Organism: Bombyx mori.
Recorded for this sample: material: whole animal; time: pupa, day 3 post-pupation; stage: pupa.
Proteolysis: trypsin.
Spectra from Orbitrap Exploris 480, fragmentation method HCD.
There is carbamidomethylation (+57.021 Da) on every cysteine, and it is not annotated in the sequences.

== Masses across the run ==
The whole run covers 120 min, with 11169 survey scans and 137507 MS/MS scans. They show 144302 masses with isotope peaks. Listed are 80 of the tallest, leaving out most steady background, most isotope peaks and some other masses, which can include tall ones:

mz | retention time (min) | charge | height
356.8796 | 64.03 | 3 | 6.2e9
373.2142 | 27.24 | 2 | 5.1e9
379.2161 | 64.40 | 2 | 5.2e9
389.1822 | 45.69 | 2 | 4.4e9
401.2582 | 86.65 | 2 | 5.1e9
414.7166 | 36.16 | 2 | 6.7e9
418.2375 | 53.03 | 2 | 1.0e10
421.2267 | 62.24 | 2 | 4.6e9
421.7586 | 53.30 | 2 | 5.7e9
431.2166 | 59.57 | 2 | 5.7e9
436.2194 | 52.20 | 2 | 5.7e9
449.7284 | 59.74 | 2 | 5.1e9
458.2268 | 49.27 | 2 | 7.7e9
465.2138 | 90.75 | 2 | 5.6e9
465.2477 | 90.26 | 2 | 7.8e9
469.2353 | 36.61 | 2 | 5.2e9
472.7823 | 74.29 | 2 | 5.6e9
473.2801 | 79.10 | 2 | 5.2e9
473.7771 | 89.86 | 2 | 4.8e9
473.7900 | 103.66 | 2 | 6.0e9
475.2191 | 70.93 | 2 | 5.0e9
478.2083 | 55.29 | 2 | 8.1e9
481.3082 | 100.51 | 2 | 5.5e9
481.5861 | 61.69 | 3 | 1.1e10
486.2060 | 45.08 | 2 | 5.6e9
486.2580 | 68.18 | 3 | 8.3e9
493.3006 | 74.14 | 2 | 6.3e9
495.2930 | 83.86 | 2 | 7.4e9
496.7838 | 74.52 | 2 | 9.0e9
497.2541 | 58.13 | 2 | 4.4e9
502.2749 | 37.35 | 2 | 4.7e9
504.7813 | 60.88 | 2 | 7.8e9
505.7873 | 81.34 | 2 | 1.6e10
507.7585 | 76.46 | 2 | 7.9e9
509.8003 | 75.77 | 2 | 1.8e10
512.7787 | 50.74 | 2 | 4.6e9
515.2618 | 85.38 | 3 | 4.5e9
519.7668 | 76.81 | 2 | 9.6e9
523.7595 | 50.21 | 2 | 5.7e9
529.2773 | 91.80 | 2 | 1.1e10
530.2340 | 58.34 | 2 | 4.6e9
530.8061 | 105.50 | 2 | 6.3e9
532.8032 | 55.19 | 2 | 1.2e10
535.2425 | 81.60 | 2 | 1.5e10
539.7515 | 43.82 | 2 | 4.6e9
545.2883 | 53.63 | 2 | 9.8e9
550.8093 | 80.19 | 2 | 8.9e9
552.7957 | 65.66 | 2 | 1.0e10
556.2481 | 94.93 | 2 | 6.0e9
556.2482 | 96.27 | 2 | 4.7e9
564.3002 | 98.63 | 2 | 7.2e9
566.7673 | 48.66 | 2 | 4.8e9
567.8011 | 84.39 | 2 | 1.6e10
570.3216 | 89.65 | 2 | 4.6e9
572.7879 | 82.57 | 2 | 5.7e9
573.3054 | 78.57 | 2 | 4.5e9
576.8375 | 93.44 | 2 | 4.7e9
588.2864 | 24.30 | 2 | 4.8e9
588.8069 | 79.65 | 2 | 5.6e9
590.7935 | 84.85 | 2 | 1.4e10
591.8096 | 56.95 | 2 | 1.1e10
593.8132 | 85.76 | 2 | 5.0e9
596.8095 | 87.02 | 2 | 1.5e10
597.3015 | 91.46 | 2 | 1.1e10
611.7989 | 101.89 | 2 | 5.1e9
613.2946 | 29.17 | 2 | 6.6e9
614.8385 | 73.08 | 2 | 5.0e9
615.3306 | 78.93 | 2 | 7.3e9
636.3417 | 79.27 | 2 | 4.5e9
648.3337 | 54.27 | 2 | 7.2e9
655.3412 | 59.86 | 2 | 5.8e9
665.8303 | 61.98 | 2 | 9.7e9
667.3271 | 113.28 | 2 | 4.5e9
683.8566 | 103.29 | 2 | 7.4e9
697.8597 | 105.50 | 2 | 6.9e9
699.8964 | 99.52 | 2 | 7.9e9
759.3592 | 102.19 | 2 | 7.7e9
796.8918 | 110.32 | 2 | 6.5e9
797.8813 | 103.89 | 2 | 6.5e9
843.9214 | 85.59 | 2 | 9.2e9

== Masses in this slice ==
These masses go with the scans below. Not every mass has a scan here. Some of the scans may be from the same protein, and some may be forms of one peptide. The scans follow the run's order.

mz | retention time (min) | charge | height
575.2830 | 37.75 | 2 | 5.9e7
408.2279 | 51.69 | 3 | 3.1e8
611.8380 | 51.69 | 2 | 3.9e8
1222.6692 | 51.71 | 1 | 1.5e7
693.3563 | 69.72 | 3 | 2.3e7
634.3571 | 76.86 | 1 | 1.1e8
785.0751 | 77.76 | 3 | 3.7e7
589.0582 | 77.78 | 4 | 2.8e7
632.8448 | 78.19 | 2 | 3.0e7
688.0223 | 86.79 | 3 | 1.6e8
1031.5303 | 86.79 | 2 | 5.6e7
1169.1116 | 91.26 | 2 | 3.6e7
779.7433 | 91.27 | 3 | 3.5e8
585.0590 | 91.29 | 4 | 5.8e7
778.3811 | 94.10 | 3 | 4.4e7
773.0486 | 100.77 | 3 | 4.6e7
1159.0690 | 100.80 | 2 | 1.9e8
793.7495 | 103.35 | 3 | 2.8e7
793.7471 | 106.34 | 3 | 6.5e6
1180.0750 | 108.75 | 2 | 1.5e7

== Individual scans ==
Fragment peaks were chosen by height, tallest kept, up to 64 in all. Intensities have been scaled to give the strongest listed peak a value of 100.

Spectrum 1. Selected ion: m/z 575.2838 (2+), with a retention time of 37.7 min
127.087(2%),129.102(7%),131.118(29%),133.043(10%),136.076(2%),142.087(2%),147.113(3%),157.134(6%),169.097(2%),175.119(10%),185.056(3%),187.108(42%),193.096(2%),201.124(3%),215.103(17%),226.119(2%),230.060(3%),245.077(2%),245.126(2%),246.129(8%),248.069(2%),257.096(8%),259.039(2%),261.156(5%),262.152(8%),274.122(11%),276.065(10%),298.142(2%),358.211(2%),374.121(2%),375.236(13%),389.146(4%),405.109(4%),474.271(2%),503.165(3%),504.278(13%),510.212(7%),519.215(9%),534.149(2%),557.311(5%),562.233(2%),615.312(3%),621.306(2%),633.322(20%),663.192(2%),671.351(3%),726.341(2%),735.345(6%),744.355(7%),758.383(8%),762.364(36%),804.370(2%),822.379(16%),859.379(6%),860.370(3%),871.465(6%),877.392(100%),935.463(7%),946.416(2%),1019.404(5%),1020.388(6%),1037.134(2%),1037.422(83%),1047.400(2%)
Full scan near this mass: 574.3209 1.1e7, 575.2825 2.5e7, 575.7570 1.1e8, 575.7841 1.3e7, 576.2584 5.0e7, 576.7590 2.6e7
Proposed sequence: DVLSNM(ox)NVNK
Match probability: 99%
Protein: Antichymotrypsin-2 (P80034)
Ion assignments:
129.102,y1-H2O
147.113,y1
187.108,a2
215.103,b2
261.156,y2
474.271,y4
621.306,y5
671.351,y6-CH4SO
726.341,b7-CH4SO
735.345,y6
758.383,y7-CH4SO
804.370,y7-H2O
822.379,y7
871.465,y8-CH4SO
935.463,y8
Looks chimeric with: ICDEEELSR [z=2] - y1 175.119, y2 262.152, b2 274.122, y3 375.236, y4 504.278, y5 633.322, y6 762.364, y7 877.392, y8 1037.422

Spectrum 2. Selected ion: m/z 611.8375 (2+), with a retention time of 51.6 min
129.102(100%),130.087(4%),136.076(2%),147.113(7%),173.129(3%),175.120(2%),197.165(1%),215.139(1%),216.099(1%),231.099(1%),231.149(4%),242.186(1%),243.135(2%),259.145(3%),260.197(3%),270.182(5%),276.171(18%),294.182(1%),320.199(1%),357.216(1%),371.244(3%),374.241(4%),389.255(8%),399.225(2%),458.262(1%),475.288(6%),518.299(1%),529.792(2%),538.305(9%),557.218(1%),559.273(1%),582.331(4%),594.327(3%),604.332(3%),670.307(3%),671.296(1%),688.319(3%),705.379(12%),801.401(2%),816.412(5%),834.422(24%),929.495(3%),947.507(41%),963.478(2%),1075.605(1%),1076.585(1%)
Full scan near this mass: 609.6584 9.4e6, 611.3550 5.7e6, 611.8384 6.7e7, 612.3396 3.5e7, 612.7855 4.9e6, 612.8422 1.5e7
Proposed sequence: FKIETETNLK
Match probability: 99%
Protein: Antichymotrypsin-2 (P80034)
Ion assignments:
129.102,y1-H2O
130.087,y1-NH3
147.113,y1
215.139,internal IE-CO
216.099,internal TN
231.099,internal ET
242.186,y2-H2O
243.135,internal IE
259.145,b2-NH3
260.197,y2
276.171,b2
357.216,y3-NH3
371.244,b3-H2O
374.241,y3
389.255,b3
458.262,y4-NH3
475.288,y4
518.299,b4
529.792,y9-NH3 2+
538.305,y9 2+
604.332,y5
705.379,y6
816.412,y7-H2O
834.422,y7
929.495,y8-H2O
947.507,y8
963.478,b8
1075.605,y9

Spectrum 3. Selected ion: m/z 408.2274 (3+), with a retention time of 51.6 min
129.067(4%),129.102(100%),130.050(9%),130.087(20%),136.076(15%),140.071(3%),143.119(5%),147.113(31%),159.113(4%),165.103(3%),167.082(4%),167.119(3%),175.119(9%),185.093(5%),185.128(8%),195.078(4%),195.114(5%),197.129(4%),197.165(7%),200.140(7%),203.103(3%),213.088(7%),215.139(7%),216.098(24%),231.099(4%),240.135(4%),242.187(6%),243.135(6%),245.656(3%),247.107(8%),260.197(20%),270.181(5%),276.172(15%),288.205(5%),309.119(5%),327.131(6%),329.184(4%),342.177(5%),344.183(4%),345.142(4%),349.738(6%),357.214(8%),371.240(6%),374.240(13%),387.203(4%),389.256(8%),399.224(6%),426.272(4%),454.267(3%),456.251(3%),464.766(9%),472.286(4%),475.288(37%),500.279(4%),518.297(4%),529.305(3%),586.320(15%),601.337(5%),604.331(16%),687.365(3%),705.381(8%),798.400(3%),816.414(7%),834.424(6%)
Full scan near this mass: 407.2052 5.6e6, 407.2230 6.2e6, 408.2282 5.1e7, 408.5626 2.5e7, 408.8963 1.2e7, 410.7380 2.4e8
The same neutral mass as scan 2, at another charge and at about the same time. Shared peaks include scan 2's b4, y1, y2, y3, y4, y5, y6 and y7.
Proposed sequence: FKIETETNLK
Match probability: 99%
Protein: Antichymotrypsin-2 (P80034)
Ion assignments:
129.102,y1-H2O
130.087,y1-NH3
147.113,y1
203.103,internal ET-CO
213.088,internal ET-H2O
215.139,internal IE-CO
216.098,internal TN
231.099,internal ET
242.187,y2-H2O
243.135,internal IE
260.197,y2
276.172,b2
327.131,internal ETN-H2O
329.184,internal TNL
344.183,internal IET
345.142,internal ETN
357.214,y3-NH3
371.240,b3-H2O
374.240,y3
389.256,b3
475.288,y4
518.297,b4
529.305,y9-H2O 2+
586.320,y5-H2O
601.337,b5-H2O
604.331,y5
687.365,y6-H2O
705.381,y6
816.414,y7-H2O
834.424,y7

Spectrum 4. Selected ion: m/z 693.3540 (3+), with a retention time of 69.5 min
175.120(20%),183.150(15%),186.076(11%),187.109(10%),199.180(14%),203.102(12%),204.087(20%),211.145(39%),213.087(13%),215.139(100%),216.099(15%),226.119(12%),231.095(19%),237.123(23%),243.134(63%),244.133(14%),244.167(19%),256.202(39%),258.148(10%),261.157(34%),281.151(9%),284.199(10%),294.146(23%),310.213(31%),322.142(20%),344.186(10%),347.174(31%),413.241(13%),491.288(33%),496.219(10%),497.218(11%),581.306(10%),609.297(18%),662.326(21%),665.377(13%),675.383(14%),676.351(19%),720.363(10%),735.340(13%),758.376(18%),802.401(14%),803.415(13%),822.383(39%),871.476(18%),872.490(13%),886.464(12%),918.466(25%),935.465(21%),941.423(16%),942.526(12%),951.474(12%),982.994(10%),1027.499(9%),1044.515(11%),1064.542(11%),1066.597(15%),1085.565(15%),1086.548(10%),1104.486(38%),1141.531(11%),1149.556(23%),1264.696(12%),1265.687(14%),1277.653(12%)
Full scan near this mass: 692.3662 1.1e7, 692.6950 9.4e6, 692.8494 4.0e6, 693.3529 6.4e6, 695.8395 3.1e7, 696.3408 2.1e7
Compared with scan 1, the neutral mass is about 928.49 Da heavier. Recurring here: that scan's y2, y6, y7 and y8.
Proposed sequence: IETETNLKDVLSNM(ox)NVNK
Match probability: 99%
Protein: Antichymotrypsin-2 (P80034)
Ion assignments:
215.139,a2
243.134,b2
244.133,y2-NH3
261.157,y2
344.186,b3
720.363,b13-H2O 2+
735.340,y6
758.376,y7-CH4SO
803.415,y14 2+
822.383,y7
886.464,y16-CH4SO 2+
918.466,y16 2+
935.465,y8
982.994,y17 2+
1027.499,b9-NH3
1044.515,b9
1085.565,y10-CH4SO
1149.556,y10
1277.653,y11

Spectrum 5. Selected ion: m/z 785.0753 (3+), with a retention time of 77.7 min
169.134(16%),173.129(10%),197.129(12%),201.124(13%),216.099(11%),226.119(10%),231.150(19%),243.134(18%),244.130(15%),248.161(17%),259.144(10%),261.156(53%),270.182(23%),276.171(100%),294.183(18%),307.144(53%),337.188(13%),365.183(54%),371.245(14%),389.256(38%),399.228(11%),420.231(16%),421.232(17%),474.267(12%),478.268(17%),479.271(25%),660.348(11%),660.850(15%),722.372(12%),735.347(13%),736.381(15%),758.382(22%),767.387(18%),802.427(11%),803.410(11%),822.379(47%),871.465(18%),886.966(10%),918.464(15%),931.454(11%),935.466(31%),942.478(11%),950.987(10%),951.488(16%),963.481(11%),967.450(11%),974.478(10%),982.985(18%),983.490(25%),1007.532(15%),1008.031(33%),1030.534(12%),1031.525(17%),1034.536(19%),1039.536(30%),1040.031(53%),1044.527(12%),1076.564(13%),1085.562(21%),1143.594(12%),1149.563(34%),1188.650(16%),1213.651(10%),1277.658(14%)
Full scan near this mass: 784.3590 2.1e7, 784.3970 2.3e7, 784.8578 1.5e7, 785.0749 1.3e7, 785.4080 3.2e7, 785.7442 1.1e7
Relative to scan 4, this peptide measures about 275.16 Da heavier. Shared peaks include scan 4's y2, y6, y7, y8, y10, y11, y16 2+ and y17 2+.
Proposed sequence: FKIETETNLKDVLSNM(ox)NVNK
Match probability: 99%
Protein: Antichymotrypsin-2 (P80034)
Ion assignments:
173.129,internal LS-CO
201.124,internal LS
216.099,internal TN
243.134,internal IE
244.130,y2-NH3
259.144,b2-NH3
261.156,y2
276.171,b2
371.245,b3-H2O
389.256,b3
474.267,y4
660.348,b11 2+
660.850,b11 2+ isotope
735.347,y6
758.382,y7-CH4SO
822.379,y7
871.465,y8-CH4SO
918.464,y16 2+
935.466,y8
950.987,y17-CH4SO 2+
951.488,y17-CH4SO 2+ isotope
963.481,b8
974.478,y17-NH3 2+
982.985,y17 2+
983.490,y17 2+ isotope
1007.532,y18-CH4SO 2+
1008.031,y18-CH4SO 2+ isotope
1034.536,y9
1039.536,y18 2+
1040.031,y18 2+ isotope
1076.564,b9
1085.562,y10-CH4SO
1149.563,y10
1213.651,y11-CH4SO
1277.658,y11

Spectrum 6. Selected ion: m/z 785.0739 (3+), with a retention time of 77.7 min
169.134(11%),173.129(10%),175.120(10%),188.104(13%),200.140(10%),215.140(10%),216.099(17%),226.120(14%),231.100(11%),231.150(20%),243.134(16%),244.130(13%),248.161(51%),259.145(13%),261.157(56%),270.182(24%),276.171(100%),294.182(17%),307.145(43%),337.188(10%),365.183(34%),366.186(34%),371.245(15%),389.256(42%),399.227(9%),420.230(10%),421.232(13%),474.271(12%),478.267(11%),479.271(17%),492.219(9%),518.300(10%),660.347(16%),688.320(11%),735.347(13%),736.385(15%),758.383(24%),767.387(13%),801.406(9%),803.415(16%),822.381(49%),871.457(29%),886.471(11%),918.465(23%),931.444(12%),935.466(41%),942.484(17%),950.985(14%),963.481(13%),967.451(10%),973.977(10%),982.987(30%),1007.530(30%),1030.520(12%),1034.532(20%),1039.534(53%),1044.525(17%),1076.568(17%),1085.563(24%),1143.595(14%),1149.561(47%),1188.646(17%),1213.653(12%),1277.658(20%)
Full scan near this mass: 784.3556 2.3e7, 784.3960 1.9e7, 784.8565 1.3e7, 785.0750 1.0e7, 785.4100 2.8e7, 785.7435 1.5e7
Same precursor as scan 5 and at about the same time. Shared peaks include that scan's y7, y8, y9, y10, y11, y16 2+, y17 2+ and y18 2+.
Proposed sequence: FKIETETNLKDVLSNM(ox)NVNK
Match probability: 99%
Protein: Antichymotrypsin-2 (P80034)
Ion assignments:
188.104,internal TN-CO
215.140,internal IE-CO
216.099,internal TN
231.100,internal ET
243.134,internal IE
244.130,y2-NH3
259.145,b2-NH3
261.157,y2
276.171,b2
366.186,b6-NH3 2+
371.245,b3-H2O
389.256,b3
474.271,y4
518.300,b4
660.347,b11 2+
735.347,y6
758.383,y7-CH4SO
803.415,y14 2+
822.381,y7
886.471,y16-CH4SO 2+
918.465,y16 2+
935.466,y8
950.985,y17-CH4SO 2+
963.481,b8
973.977,y17-H2O 2+
982.987,y17 2+
1007.530,y18-CH4SO 2+
1030.520,y18-H2O 2+
1034.532,y9
1039.534,y18 2+
1076.568,b9
1085.563,y10-CH4SO
1149.561,y10
1213.653,y11-CH4SO
1277.658,y11

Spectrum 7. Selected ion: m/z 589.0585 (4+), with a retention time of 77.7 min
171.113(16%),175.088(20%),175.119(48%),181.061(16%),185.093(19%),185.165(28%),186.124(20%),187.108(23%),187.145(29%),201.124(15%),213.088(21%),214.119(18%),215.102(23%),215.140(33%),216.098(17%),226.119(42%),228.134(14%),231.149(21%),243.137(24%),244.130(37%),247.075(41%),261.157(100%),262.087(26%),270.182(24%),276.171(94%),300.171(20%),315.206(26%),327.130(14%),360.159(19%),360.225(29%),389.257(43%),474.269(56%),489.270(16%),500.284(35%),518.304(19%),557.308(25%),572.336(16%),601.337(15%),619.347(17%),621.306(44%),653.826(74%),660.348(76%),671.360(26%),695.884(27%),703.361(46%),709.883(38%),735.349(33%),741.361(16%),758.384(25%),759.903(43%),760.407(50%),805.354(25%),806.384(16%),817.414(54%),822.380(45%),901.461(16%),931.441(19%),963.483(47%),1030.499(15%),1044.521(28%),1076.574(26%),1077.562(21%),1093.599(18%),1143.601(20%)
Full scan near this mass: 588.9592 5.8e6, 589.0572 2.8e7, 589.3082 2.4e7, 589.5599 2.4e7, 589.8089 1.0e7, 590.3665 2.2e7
The same neutral mass as scan 5, at another charge and at about the same time. The peaks in common include scan 5's b3, b8, b9, b11 2+, y2, y4, y6 and y7.
Proposed sequence: FKIETETNLKDVLSNM(ox)NVNK
Match probability: 99%
Protein: Antichymotrypsin-2 (P80034)
Ion assignments:
186.124,b3-H2O 2+
187.108,internal DV-CO
201.124,internal LS
214.119,internal NV
215.102,internal DV
215.140,internal IE-CO
216.098,internal TN
228.134,internal NL
243.137,internal IE
244.130,y2-NH3
261.157,y2
262.087,internal NM(ox)
276.171,b2
360.225,y3
389.257,b3
474.269,y4
500.284,b4-H2O
518.304,b4
557.308,y5-CH4SO
601.337,b5-H2O
619.347,b5
621.306,y5
660.348,b11 2+
709.883,b12 2+
735.349,y6
758.384,y7-CH4SO
805.354,y7-NH3
822.380,y7
963.483,b8
1076.574,b9

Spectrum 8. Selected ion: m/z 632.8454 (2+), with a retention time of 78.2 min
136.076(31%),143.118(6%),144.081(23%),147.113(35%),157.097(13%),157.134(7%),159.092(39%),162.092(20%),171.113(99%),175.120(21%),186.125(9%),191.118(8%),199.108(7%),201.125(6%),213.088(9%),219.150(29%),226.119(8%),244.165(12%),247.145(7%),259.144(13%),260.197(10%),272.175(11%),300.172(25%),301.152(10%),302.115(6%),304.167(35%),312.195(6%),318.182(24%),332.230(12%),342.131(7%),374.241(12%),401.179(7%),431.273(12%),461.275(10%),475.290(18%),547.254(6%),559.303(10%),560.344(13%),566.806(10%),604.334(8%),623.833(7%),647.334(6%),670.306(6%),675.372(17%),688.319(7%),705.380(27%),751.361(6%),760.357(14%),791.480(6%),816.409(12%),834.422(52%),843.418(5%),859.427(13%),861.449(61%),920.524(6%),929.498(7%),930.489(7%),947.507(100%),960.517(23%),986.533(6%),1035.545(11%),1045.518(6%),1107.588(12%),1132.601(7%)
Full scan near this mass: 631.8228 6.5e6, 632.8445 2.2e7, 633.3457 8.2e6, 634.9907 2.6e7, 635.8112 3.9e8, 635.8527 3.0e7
Compared with scan 2, the neutral mass is about 42.02 Da heavier. The peaks in common include scan 2's y1, y2, y3, y4, y5, y6, y7 and y8. Shifted by that mass: scan 2's b2 to 318.182.
Proposed sequence: (ac)-FKIETETNLK
Match probability: 60%
Not ruled out: FK(ac)IETETNLK 25%
Positional isomers that this scan does not fully resolve.
Protein: Antichymotrypsin-2 (P80034)
Ion assignments, assuming the first:
147.113,y1
162.092,a1
260.197,y2
300.172,b2-H2O
301.152,b2-NH3
318.182,b2
374.241,y3
475.290,y4
604.334,y5
623.833,precursor-H2O 2+
705.380,y6
816.409,y7-H2O
834.422,y7
929.498,y8-H2O
930.489,y8-NH3
947.507,y8

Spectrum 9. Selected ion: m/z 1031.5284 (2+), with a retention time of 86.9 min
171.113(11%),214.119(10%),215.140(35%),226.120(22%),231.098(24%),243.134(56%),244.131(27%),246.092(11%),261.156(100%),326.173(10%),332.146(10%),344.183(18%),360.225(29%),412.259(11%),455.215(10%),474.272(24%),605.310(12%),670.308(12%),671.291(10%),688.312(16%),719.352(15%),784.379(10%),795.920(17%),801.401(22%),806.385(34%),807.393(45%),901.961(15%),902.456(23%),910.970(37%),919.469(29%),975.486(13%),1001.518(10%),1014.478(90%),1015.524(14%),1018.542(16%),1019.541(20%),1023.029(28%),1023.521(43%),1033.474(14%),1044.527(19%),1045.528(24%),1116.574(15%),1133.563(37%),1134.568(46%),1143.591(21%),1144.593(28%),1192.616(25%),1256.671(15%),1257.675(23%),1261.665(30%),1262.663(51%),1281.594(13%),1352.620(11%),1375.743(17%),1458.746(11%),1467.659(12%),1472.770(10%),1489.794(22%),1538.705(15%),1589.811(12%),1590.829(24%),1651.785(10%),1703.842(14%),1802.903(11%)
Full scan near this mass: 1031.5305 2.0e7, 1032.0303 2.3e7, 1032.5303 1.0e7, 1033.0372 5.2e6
Against scan 4, the neutral mass is about 16.00 Da lighter. The peaks in common include that scan's b2, b3, b9 and y2. Shifted by that mass: scan 4's y6 to 719.352, y7 to 806.385, y8 to 919.469, y10 to 1133.563, y11 to 1261.665.
Proposed sequence: IETETNLKDVLSNMNVNK
Match probability: 99%
Protein: Antichymotrypsin-2 (P80034)
Ion assignments:
214.119,internal NV
215.140,a2
231.098,internal ET
243.134,b2
244.131,y2-NH3
246.092,internal NM
261.156,y2
326.173,b3-H2O
332.146,internal TET
344.183,b3
360.225,y3
455.215,b4-H2O
474.272,y4
605.310,y5
670.308,b6-H2O
671.291,b6-NH3
688.312,b6
719.352,y6
784.379,b7-NH3
801.401,b7
806.385,y7
901.961,y16-NH3 2+
902.456,y16-NH3 2+ isotope
919.469,y8
1001.518,y9-NH3
1018.542,y9
1019.541,y9 isotope
1023.029,precursor-NH3 2+
1044.527,b9
1045.528,b9 isotope
1133.563,y10
1134.568,y10 isotope
1143.591,b10
1144.593,b10 isotope
1256.671,b11
1257.675,b11 isotope
1261.665,y11
1802.903,y16-NH3

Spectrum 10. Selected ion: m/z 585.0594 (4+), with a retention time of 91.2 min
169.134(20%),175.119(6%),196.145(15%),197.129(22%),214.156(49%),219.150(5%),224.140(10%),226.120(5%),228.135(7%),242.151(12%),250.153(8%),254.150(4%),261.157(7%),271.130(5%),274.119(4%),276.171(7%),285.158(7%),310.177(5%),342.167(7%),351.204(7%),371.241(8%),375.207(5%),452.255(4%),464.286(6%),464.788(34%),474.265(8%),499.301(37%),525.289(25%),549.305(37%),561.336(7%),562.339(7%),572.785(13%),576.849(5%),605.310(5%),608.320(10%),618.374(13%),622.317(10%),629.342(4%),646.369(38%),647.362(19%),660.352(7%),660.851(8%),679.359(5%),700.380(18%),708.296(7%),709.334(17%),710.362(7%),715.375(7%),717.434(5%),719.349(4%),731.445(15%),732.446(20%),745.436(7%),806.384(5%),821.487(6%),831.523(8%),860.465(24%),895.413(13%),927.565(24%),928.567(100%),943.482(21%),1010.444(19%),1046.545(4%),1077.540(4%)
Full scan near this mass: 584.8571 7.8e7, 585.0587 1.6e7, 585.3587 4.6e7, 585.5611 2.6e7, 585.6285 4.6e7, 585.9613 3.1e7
Against scan 6, the neutral mass is about 15.99 Da lighter. Recurring here: that scan's b2, b11 2+, y2 and y4. Moved by the same mass: scan 6's y6 to 719.349, y7 to 806.384.
Proposed sequence: FKIETETNLKDVLSNMNVNK
Match probability: 90%
Protein: Antichymotrypsin-2 (P80034)
Ion assignments:
261.157,y2
276.171,b2
310.177,b5 2+
371.241,b3-H2O
474.265,y4
605.310,y5
660.352,b11 2+
660.851,b11 2+ isotope
679.359,y12-NH3 2+
719.349,y6
806.384,y7
Looks chimeric with: RTIQFVDWCPTGFK [z=3] - y3 351.204, y4 452.255, b4 499.301, y5 549.305, b5 646.369, y6 709.334, b6 745.436, b7 860.465, y7 895.413, y8 1010.444, b8 1046.545

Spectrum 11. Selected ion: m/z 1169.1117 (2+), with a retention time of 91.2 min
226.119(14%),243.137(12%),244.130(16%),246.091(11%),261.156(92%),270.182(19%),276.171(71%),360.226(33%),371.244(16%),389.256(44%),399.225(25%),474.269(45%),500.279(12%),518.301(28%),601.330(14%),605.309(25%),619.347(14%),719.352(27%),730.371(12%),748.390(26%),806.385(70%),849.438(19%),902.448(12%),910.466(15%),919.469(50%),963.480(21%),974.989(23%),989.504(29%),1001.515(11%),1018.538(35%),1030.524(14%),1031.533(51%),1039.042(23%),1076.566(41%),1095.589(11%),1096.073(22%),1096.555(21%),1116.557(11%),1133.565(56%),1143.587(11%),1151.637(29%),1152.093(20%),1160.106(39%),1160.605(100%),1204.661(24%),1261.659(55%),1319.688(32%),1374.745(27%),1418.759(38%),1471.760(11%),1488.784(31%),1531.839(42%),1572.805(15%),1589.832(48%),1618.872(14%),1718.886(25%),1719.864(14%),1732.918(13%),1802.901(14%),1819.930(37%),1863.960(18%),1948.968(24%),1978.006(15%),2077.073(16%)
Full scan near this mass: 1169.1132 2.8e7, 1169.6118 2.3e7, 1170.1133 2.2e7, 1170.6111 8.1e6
Same neutral mass as scan 10, at another charge and at about the same time. Shared peaks include that scan's b2, y2, y4, y5, y6 and y7.
Proposed sequence: FKIETETNLKDVLSNMNVNK
Match probability: 99%
Protein: Antichymotrypsin-2 (P80034)
Ion assignments:
244.130,y2-NH3
246.091,internal NM
261.156,y2
276.171,b2
360.226,y3
371.244,b3-H2O
389.256,b3
474.269,y4
518.301,b4
601.330,b5-H2O
605.309,y5
619.347,b5
719.352,y6
748.390,b6
806.385,y7
849.438,b7
902.448,y8-NH3
910.466,y16 2+
919.469,y8
963.480,b8
974.989,y17 2+
989.504,b17 2+
1001.515,y9-NH3
1018.538,y9
1030.524,b18-NH3 2+
1031.533,y18 2+
1039.042,b18 2+
1076.566,b9
1095.589,y19 2+
1133.565,y10
1160.106,precursor-H2O 2+
1160.605,precursor-NH3 2+
1204.661,b10
1261.659,y11
1319.688,b11
1374.745,y12
1418.759,b12
1471.760,y13-NH3
1488.784,y13
1531.839,b13
1572.805,y14-NH3
1589.832,y14
1618.872,b14
1718.886,y15
1732.918,b15
1802.901,y16-NH3
1819.930,y16
1863.960,b16
1948.968,y17
1978.006,b17
2077.073,b18

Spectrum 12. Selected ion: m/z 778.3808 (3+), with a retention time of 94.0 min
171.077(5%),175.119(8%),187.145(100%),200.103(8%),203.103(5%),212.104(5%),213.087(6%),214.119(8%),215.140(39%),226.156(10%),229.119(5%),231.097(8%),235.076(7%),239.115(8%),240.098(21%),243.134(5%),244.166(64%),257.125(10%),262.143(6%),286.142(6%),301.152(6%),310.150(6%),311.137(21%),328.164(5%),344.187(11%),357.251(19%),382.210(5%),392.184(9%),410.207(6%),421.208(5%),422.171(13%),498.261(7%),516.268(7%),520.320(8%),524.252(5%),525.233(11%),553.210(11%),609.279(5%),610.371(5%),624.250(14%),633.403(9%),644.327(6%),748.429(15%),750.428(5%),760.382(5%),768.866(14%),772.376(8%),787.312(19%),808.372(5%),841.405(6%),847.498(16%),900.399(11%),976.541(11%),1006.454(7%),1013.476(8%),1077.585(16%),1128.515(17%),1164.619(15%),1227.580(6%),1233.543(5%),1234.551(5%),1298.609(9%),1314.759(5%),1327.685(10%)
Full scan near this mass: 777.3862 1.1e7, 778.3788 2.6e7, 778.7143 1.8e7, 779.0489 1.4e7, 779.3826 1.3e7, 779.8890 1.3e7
Proposed sequence: TLETAQQSM(ox)YSTEVDLYLPK
Match probability: 99%
Protein: Antichymotrypsin-2 (P80034)
Ion assignments:
187.145,a2
200.103,internal AQ
203.103,internal ET-CO
213.087,internal ET-H2O
215.140,b2
226.156,y2-H2O
229.119,internal EV
231.097,internal ET
235.076,internal SM(ox)
243.134,internal LE
244.166,y2
257.125,internal QQ
301.152,internal TAQ
328.164,internal AQQ
344.187,b3
357.251,y3
392.184,internal DLY
498.261,b5-H2O
516.268,b5
520.320,y4
633.403,y5
644.327,b6
748.429,y6
841.405,b8-H2O
847.498,y7
976.541,y8
1006.454,b9
1077.585,y9
1164.619,y10
1327.685,y11

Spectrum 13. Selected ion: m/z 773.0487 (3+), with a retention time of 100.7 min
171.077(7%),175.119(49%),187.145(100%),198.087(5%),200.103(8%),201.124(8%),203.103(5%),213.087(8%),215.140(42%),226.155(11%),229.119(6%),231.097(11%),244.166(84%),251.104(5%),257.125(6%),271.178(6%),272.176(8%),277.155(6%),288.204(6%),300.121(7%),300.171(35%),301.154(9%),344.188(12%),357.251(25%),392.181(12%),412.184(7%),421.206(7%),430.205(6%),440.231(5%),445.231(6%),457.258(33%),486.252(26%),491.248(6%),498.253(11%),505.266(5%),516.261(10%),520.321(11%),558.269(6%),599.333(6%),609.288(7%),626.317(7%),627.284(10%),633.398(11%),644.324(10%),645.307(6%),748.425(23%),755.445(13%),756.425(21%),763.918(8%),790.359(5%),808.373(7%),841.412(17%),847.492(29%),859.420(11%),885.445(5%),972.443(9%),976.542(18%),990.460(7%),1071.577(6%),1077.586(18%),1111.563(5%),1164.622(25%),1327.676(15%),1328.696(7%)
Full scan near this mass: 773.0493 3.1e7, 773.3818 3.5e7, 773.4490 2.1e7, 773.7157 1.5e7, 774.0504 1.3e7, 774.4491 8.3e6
Relative to scan 12, this peptide measures about 16.00 Da lighter. The peaks in common include that scan's y4, y5, y6, y7, y8, y9, y10 and y11. Shifted by that mass: scan 12's b9 to 990.460.
Proposed sequence: TLETAQQSMYSTEVDLYLPK
Match probability: 99%
Protein: Antichymotrypsin-2 (P80034)
Ion assignments:
187.145,a2
200.103,internal AQ
201.124,internal EV-CO
203.103,internal ET-CO
213.087,internal ET-H2O
215.140,b2
226.155,y2-H2O
229.119,internal EV
231.097,internal ET
244.166,y2
251.104,internal YS
257.125,internal QQ
277.155,internal LY
301.154,internal TAQ
344.188,b3
357.251,y3
392.181,internal DLY
445.231,b4
491.248,internal VDLY
498.253,b5-H2O
505.266,internal DLYL
516.261,b5
520.321,y4
626.317,b6-H2O
633.398,y5
644.324,b6
748.425,y6
841.412,b8-H2O
847.492,y7
859.420,b8
972.443,b9-H2O
976.542,y8
990.460,b9
1077.586,y9
1164.622,y10
1327.676,y11

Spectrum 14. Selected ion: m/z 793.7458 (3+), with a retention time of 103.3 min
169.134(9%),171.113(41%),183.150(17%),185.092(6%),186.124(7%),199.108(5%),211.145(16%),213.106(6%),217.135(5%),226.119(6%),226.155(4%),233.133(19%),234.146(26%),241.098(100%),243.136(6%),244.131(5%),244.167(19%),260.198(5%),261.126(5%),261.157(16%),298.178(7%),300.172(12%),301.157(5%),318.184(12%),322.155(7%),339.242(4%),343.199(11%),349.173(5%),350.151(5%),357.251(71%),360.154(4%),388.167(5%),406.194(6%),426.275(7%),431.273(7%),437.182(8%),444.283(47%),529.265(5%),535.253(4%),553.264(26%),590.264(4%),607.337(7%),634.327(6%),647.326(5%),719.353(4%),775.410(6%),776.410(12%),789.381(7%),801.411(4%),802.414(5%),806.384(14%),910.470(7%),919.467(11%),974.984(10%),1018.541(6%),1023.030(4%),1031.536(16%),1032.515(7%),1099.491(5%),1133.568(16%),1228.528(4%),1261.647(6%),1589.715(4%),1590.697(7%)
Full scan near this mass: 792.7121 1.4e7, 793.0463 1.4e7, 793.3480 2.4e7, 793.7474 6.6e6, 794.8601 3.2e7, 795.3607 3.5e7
Compared with scan 11, this peptide measures about 42.01 Da heavier. Shared peaks include scan 11's y7, y8, y9, y10, y11, y16 2+, y17 2+ and y18 2+. Shifted by that mass: scan 11's b2 to 318.184, b3 to 431.273.
Proposed sequence: (ac)-FKIETETNLKDVLSNMNVNK
Match probability: 80%
Not ruled out: FK(ac)IETETNLKDVLSNMNVNK 5%
Positional isomers that this scan does not fully resolve.
Protein: Antichymotrypsin-2 (P80034)
Ion assignments, assuming the first:
244.131,y2-NH3
261.157,y2
300.172,b2-H2O
301.157,b2-NH3
318.184,b2
343.199,y3-NH3
431.273,b3
719.353,y6
806.384,y7
910.470,y16 2+
919.467,y8
974.984,y17 2+
1018.541,y9
1023.030,y18-NH3 2+
1031.536,y18 2+
1133.568,y10
1261.647,y11

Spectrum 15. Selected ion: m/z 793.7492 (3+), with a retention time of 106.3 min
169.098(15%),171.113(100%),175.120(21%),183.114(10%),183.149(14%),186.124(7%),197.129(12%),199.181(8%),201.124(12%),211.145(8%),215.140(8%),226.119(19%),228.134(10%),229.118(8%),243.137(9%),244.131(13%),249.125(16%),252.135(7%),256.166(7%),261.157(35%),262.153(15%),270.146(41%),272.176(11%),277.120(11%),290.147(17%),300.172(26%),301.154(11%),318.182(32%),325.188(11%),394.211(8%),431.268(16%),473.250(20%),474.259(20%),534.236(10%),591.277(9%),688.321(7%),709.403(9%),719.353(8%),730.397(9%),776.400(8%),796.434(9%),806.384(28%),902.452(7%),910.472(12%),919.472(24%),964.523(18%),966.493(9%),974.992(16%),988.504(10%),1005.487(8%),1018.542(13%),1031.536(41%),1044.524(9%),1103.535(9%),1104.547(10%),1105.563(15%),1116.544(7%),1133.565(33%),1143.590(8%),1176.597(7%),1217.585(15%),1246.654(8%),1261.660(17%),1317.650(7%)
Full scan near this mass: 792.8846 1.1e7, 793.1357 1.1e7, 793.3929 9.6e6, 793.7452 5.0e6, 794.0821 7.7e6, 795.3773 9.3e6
Against scan 11, the neutral mass is about 42.02 Da heavier. The peaks in common include that scan's y7, y8, y9, y10, y11, y16 2+, y17 2+ and y18 2+. Shifted by that mass: that scan's b2 to 318.182, b3 to 431.268, b8 to 1005.487.
Proposed sequence: (ac)-FKIETETNLKDVLSNMNVNK
Match probability: 85%
Not ruled out: anything else 15%
Protein: Antichymotrypsin-2 (P80034)
Ion assignments:
244.131,y2-NH3
261.157,y2
300.172,b2-H2O
301.154,b2-NH3
318.182,b2
431.268,b3
719.353,y6
806.384,y7
902.452,y8-NH3
910.472,y16 2+
919.472,y8
974.992,y17 2+
1005.487,b8
1018.542,y9
1031.536,y18 2+
1116.544,y10-NH3
1133.565,y10
1261.660,y11

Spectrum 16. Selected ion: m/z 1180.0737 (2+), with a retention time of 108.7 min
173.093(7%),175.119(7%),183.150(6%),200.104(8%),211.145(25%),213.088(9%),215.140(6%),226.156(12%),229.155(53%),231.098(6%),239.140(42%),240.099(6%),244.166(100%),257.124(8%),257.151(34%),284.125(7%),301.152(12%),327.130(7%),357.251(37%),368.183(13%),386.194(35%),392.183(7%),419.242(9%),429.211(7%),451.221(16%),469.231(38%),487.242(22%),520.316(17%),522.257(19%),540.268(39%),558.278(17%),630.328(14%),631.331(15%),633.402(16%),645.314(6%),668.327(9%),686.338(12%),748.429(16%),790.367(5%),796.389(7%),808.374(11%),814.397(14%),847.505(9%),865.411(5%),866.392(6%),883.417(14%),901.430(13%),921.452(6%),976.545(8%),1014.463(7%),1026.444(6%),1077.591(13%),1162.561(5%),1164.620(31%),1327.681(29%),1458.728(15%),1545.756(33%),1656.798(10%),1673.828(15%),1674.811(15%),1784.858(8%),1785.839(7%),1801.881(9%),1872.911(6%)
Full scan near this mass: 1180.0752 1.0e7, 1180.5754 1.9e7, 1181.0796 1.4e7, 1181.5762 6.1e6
Relative to scan 13, the neutral mass is about 42.01 Da heavier. Recurring here: that scan's y4, y5, y6, y7, y8, y9, y10 and y11. Moved by the same mass: that scan's b2 to 257.151, b3 to 386.194, b4 to 487.242, b5 to 558.278, b6 to 686.338.
Proposed sequence: (ac)-TLETAQQSMYSTEVDLYLPK
Match probability: 90%
Protein: Antichymotrypsin-2 (P80034)
Ion assignments:
173.093,internal TA
183.150,internal LP-CO
200.104,internal AQ
211.145,internal LP
213.088,internal ET-H2O
226.156,y2-H2O
229.155,a2
231.098,internal ET
239.140,b2-H2O
244.166,y2
257.124,internal QQ
257.151,b2
301.152,internal TAQ
357.251,y3
368.183,b3-H2O
386.194,b3
392.183,internal DLY
429.211,internal TAQQ
469.231,b4-H2O
487.242,b4
520.316,y4
540.268,b5-H2O
558.278,b5
633.402,y5
668.327,b6-H2O
686.338,b6
748.429,y6
796.389,b7-H2O
814.397,b7
847.505,y7
883.417,b8-H2O
901.430,b8
976.545,y8
1014.463,b9-H2O
1077.591,y9
1164.620,y10
1327.681,y11
1458.728,y12
1545.756,y13
1656.798,y14-NH3
1673.828,y14
1784.858,y15-NH3
1801.881,y15
1872.911,y16

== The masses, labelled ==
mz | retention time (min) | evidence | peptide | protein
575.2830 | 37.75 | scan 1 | DVLSNM(ox)NVNK | Antichymotrypsin-2 (P80034)
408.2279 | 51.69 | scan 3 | FKIETETNLK | Antichymotrypsin-2 (P80034)
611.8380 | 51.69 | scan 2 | FKIETETNLK | Antichymotrypsin-2 (P80034)
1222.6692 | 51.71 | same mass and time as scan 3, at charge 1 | FKIETETNLK | Antichymotrypsin-2 (P80034)
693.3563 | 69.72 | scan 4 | IETETNLKDVLSNM(ox)NVNK | Antichymotrypsin-2 (P80034)
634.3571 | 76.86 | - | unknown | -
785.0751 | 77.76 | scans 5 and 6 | FKIETETNLKDVLSNM(ox)NVNK | Antichymotrypsin-2 (P80034)
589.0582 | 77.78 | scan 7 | FKIETETNLKDVLSNM(ox)NVNK | Antichymotrypsin-2 (P80034)
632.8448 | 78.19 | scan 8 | (ac)-FKIETETNLK (site uncertain) | Antichymotrypsin-2 (P80034)
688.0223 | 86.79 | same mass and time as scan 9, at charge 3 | IETETNLKDVLSNMNVNK | Antichymotrypsin-2 (P80034)
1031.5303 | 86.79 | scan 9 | IETETNLKDVLSNMNVNK | Antichymotrypsin-2 (P80034)
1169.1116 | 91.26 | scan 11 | FKIETETNLKDVLSNMNVNK | Antichymotrypsin-2 (P80034)
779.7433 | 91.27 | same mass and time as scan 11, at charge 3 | FKIETETNLKDVLSNMNVNK | Antichymotrypsin-2 (P80034)
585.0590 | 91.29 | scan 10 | FKIETETNLKDVLSNMNVNK | Antichymotrypsin-2 (P80034)
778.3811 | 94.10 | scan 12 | TLETAQQSM(ox)YSTEVDLYLPK | Antichymotrypsin-2 (P80034)
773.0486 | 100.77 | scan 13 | TLETAQQSMYSTEVDLYLPK | Antichymotrypsin-2 (P80034)
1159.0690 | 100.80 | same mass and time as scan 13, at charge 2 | TLETAQQSMYSTEVDLYLPK | Antichymotrypsin-2 (P80034)
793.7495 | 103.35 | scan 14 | (ac)-FKIETETNLKDVLSNMNVNK (site uncertain) | Antichymotrypsin-2 (P80034)
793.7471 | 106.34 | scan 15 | (ac)-FKIETETNLKDVLSNMNVNK | Antichymotrypsin-2 (P80034)
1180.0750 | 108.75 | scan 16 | (ac)-TLETAQQSMYSTEVDLYLPK | Antichymotrypsin-2 (P80034)

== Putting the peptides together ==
- Scans 1, 2, 3, 4, 5, 6, 7, 8, 9, 10, 11, 12, 13, 14, 15 and 16: 5 peptides of Antichymotrypsin-2 (P80034). These scans cover residues 254-293 of its 375 residues.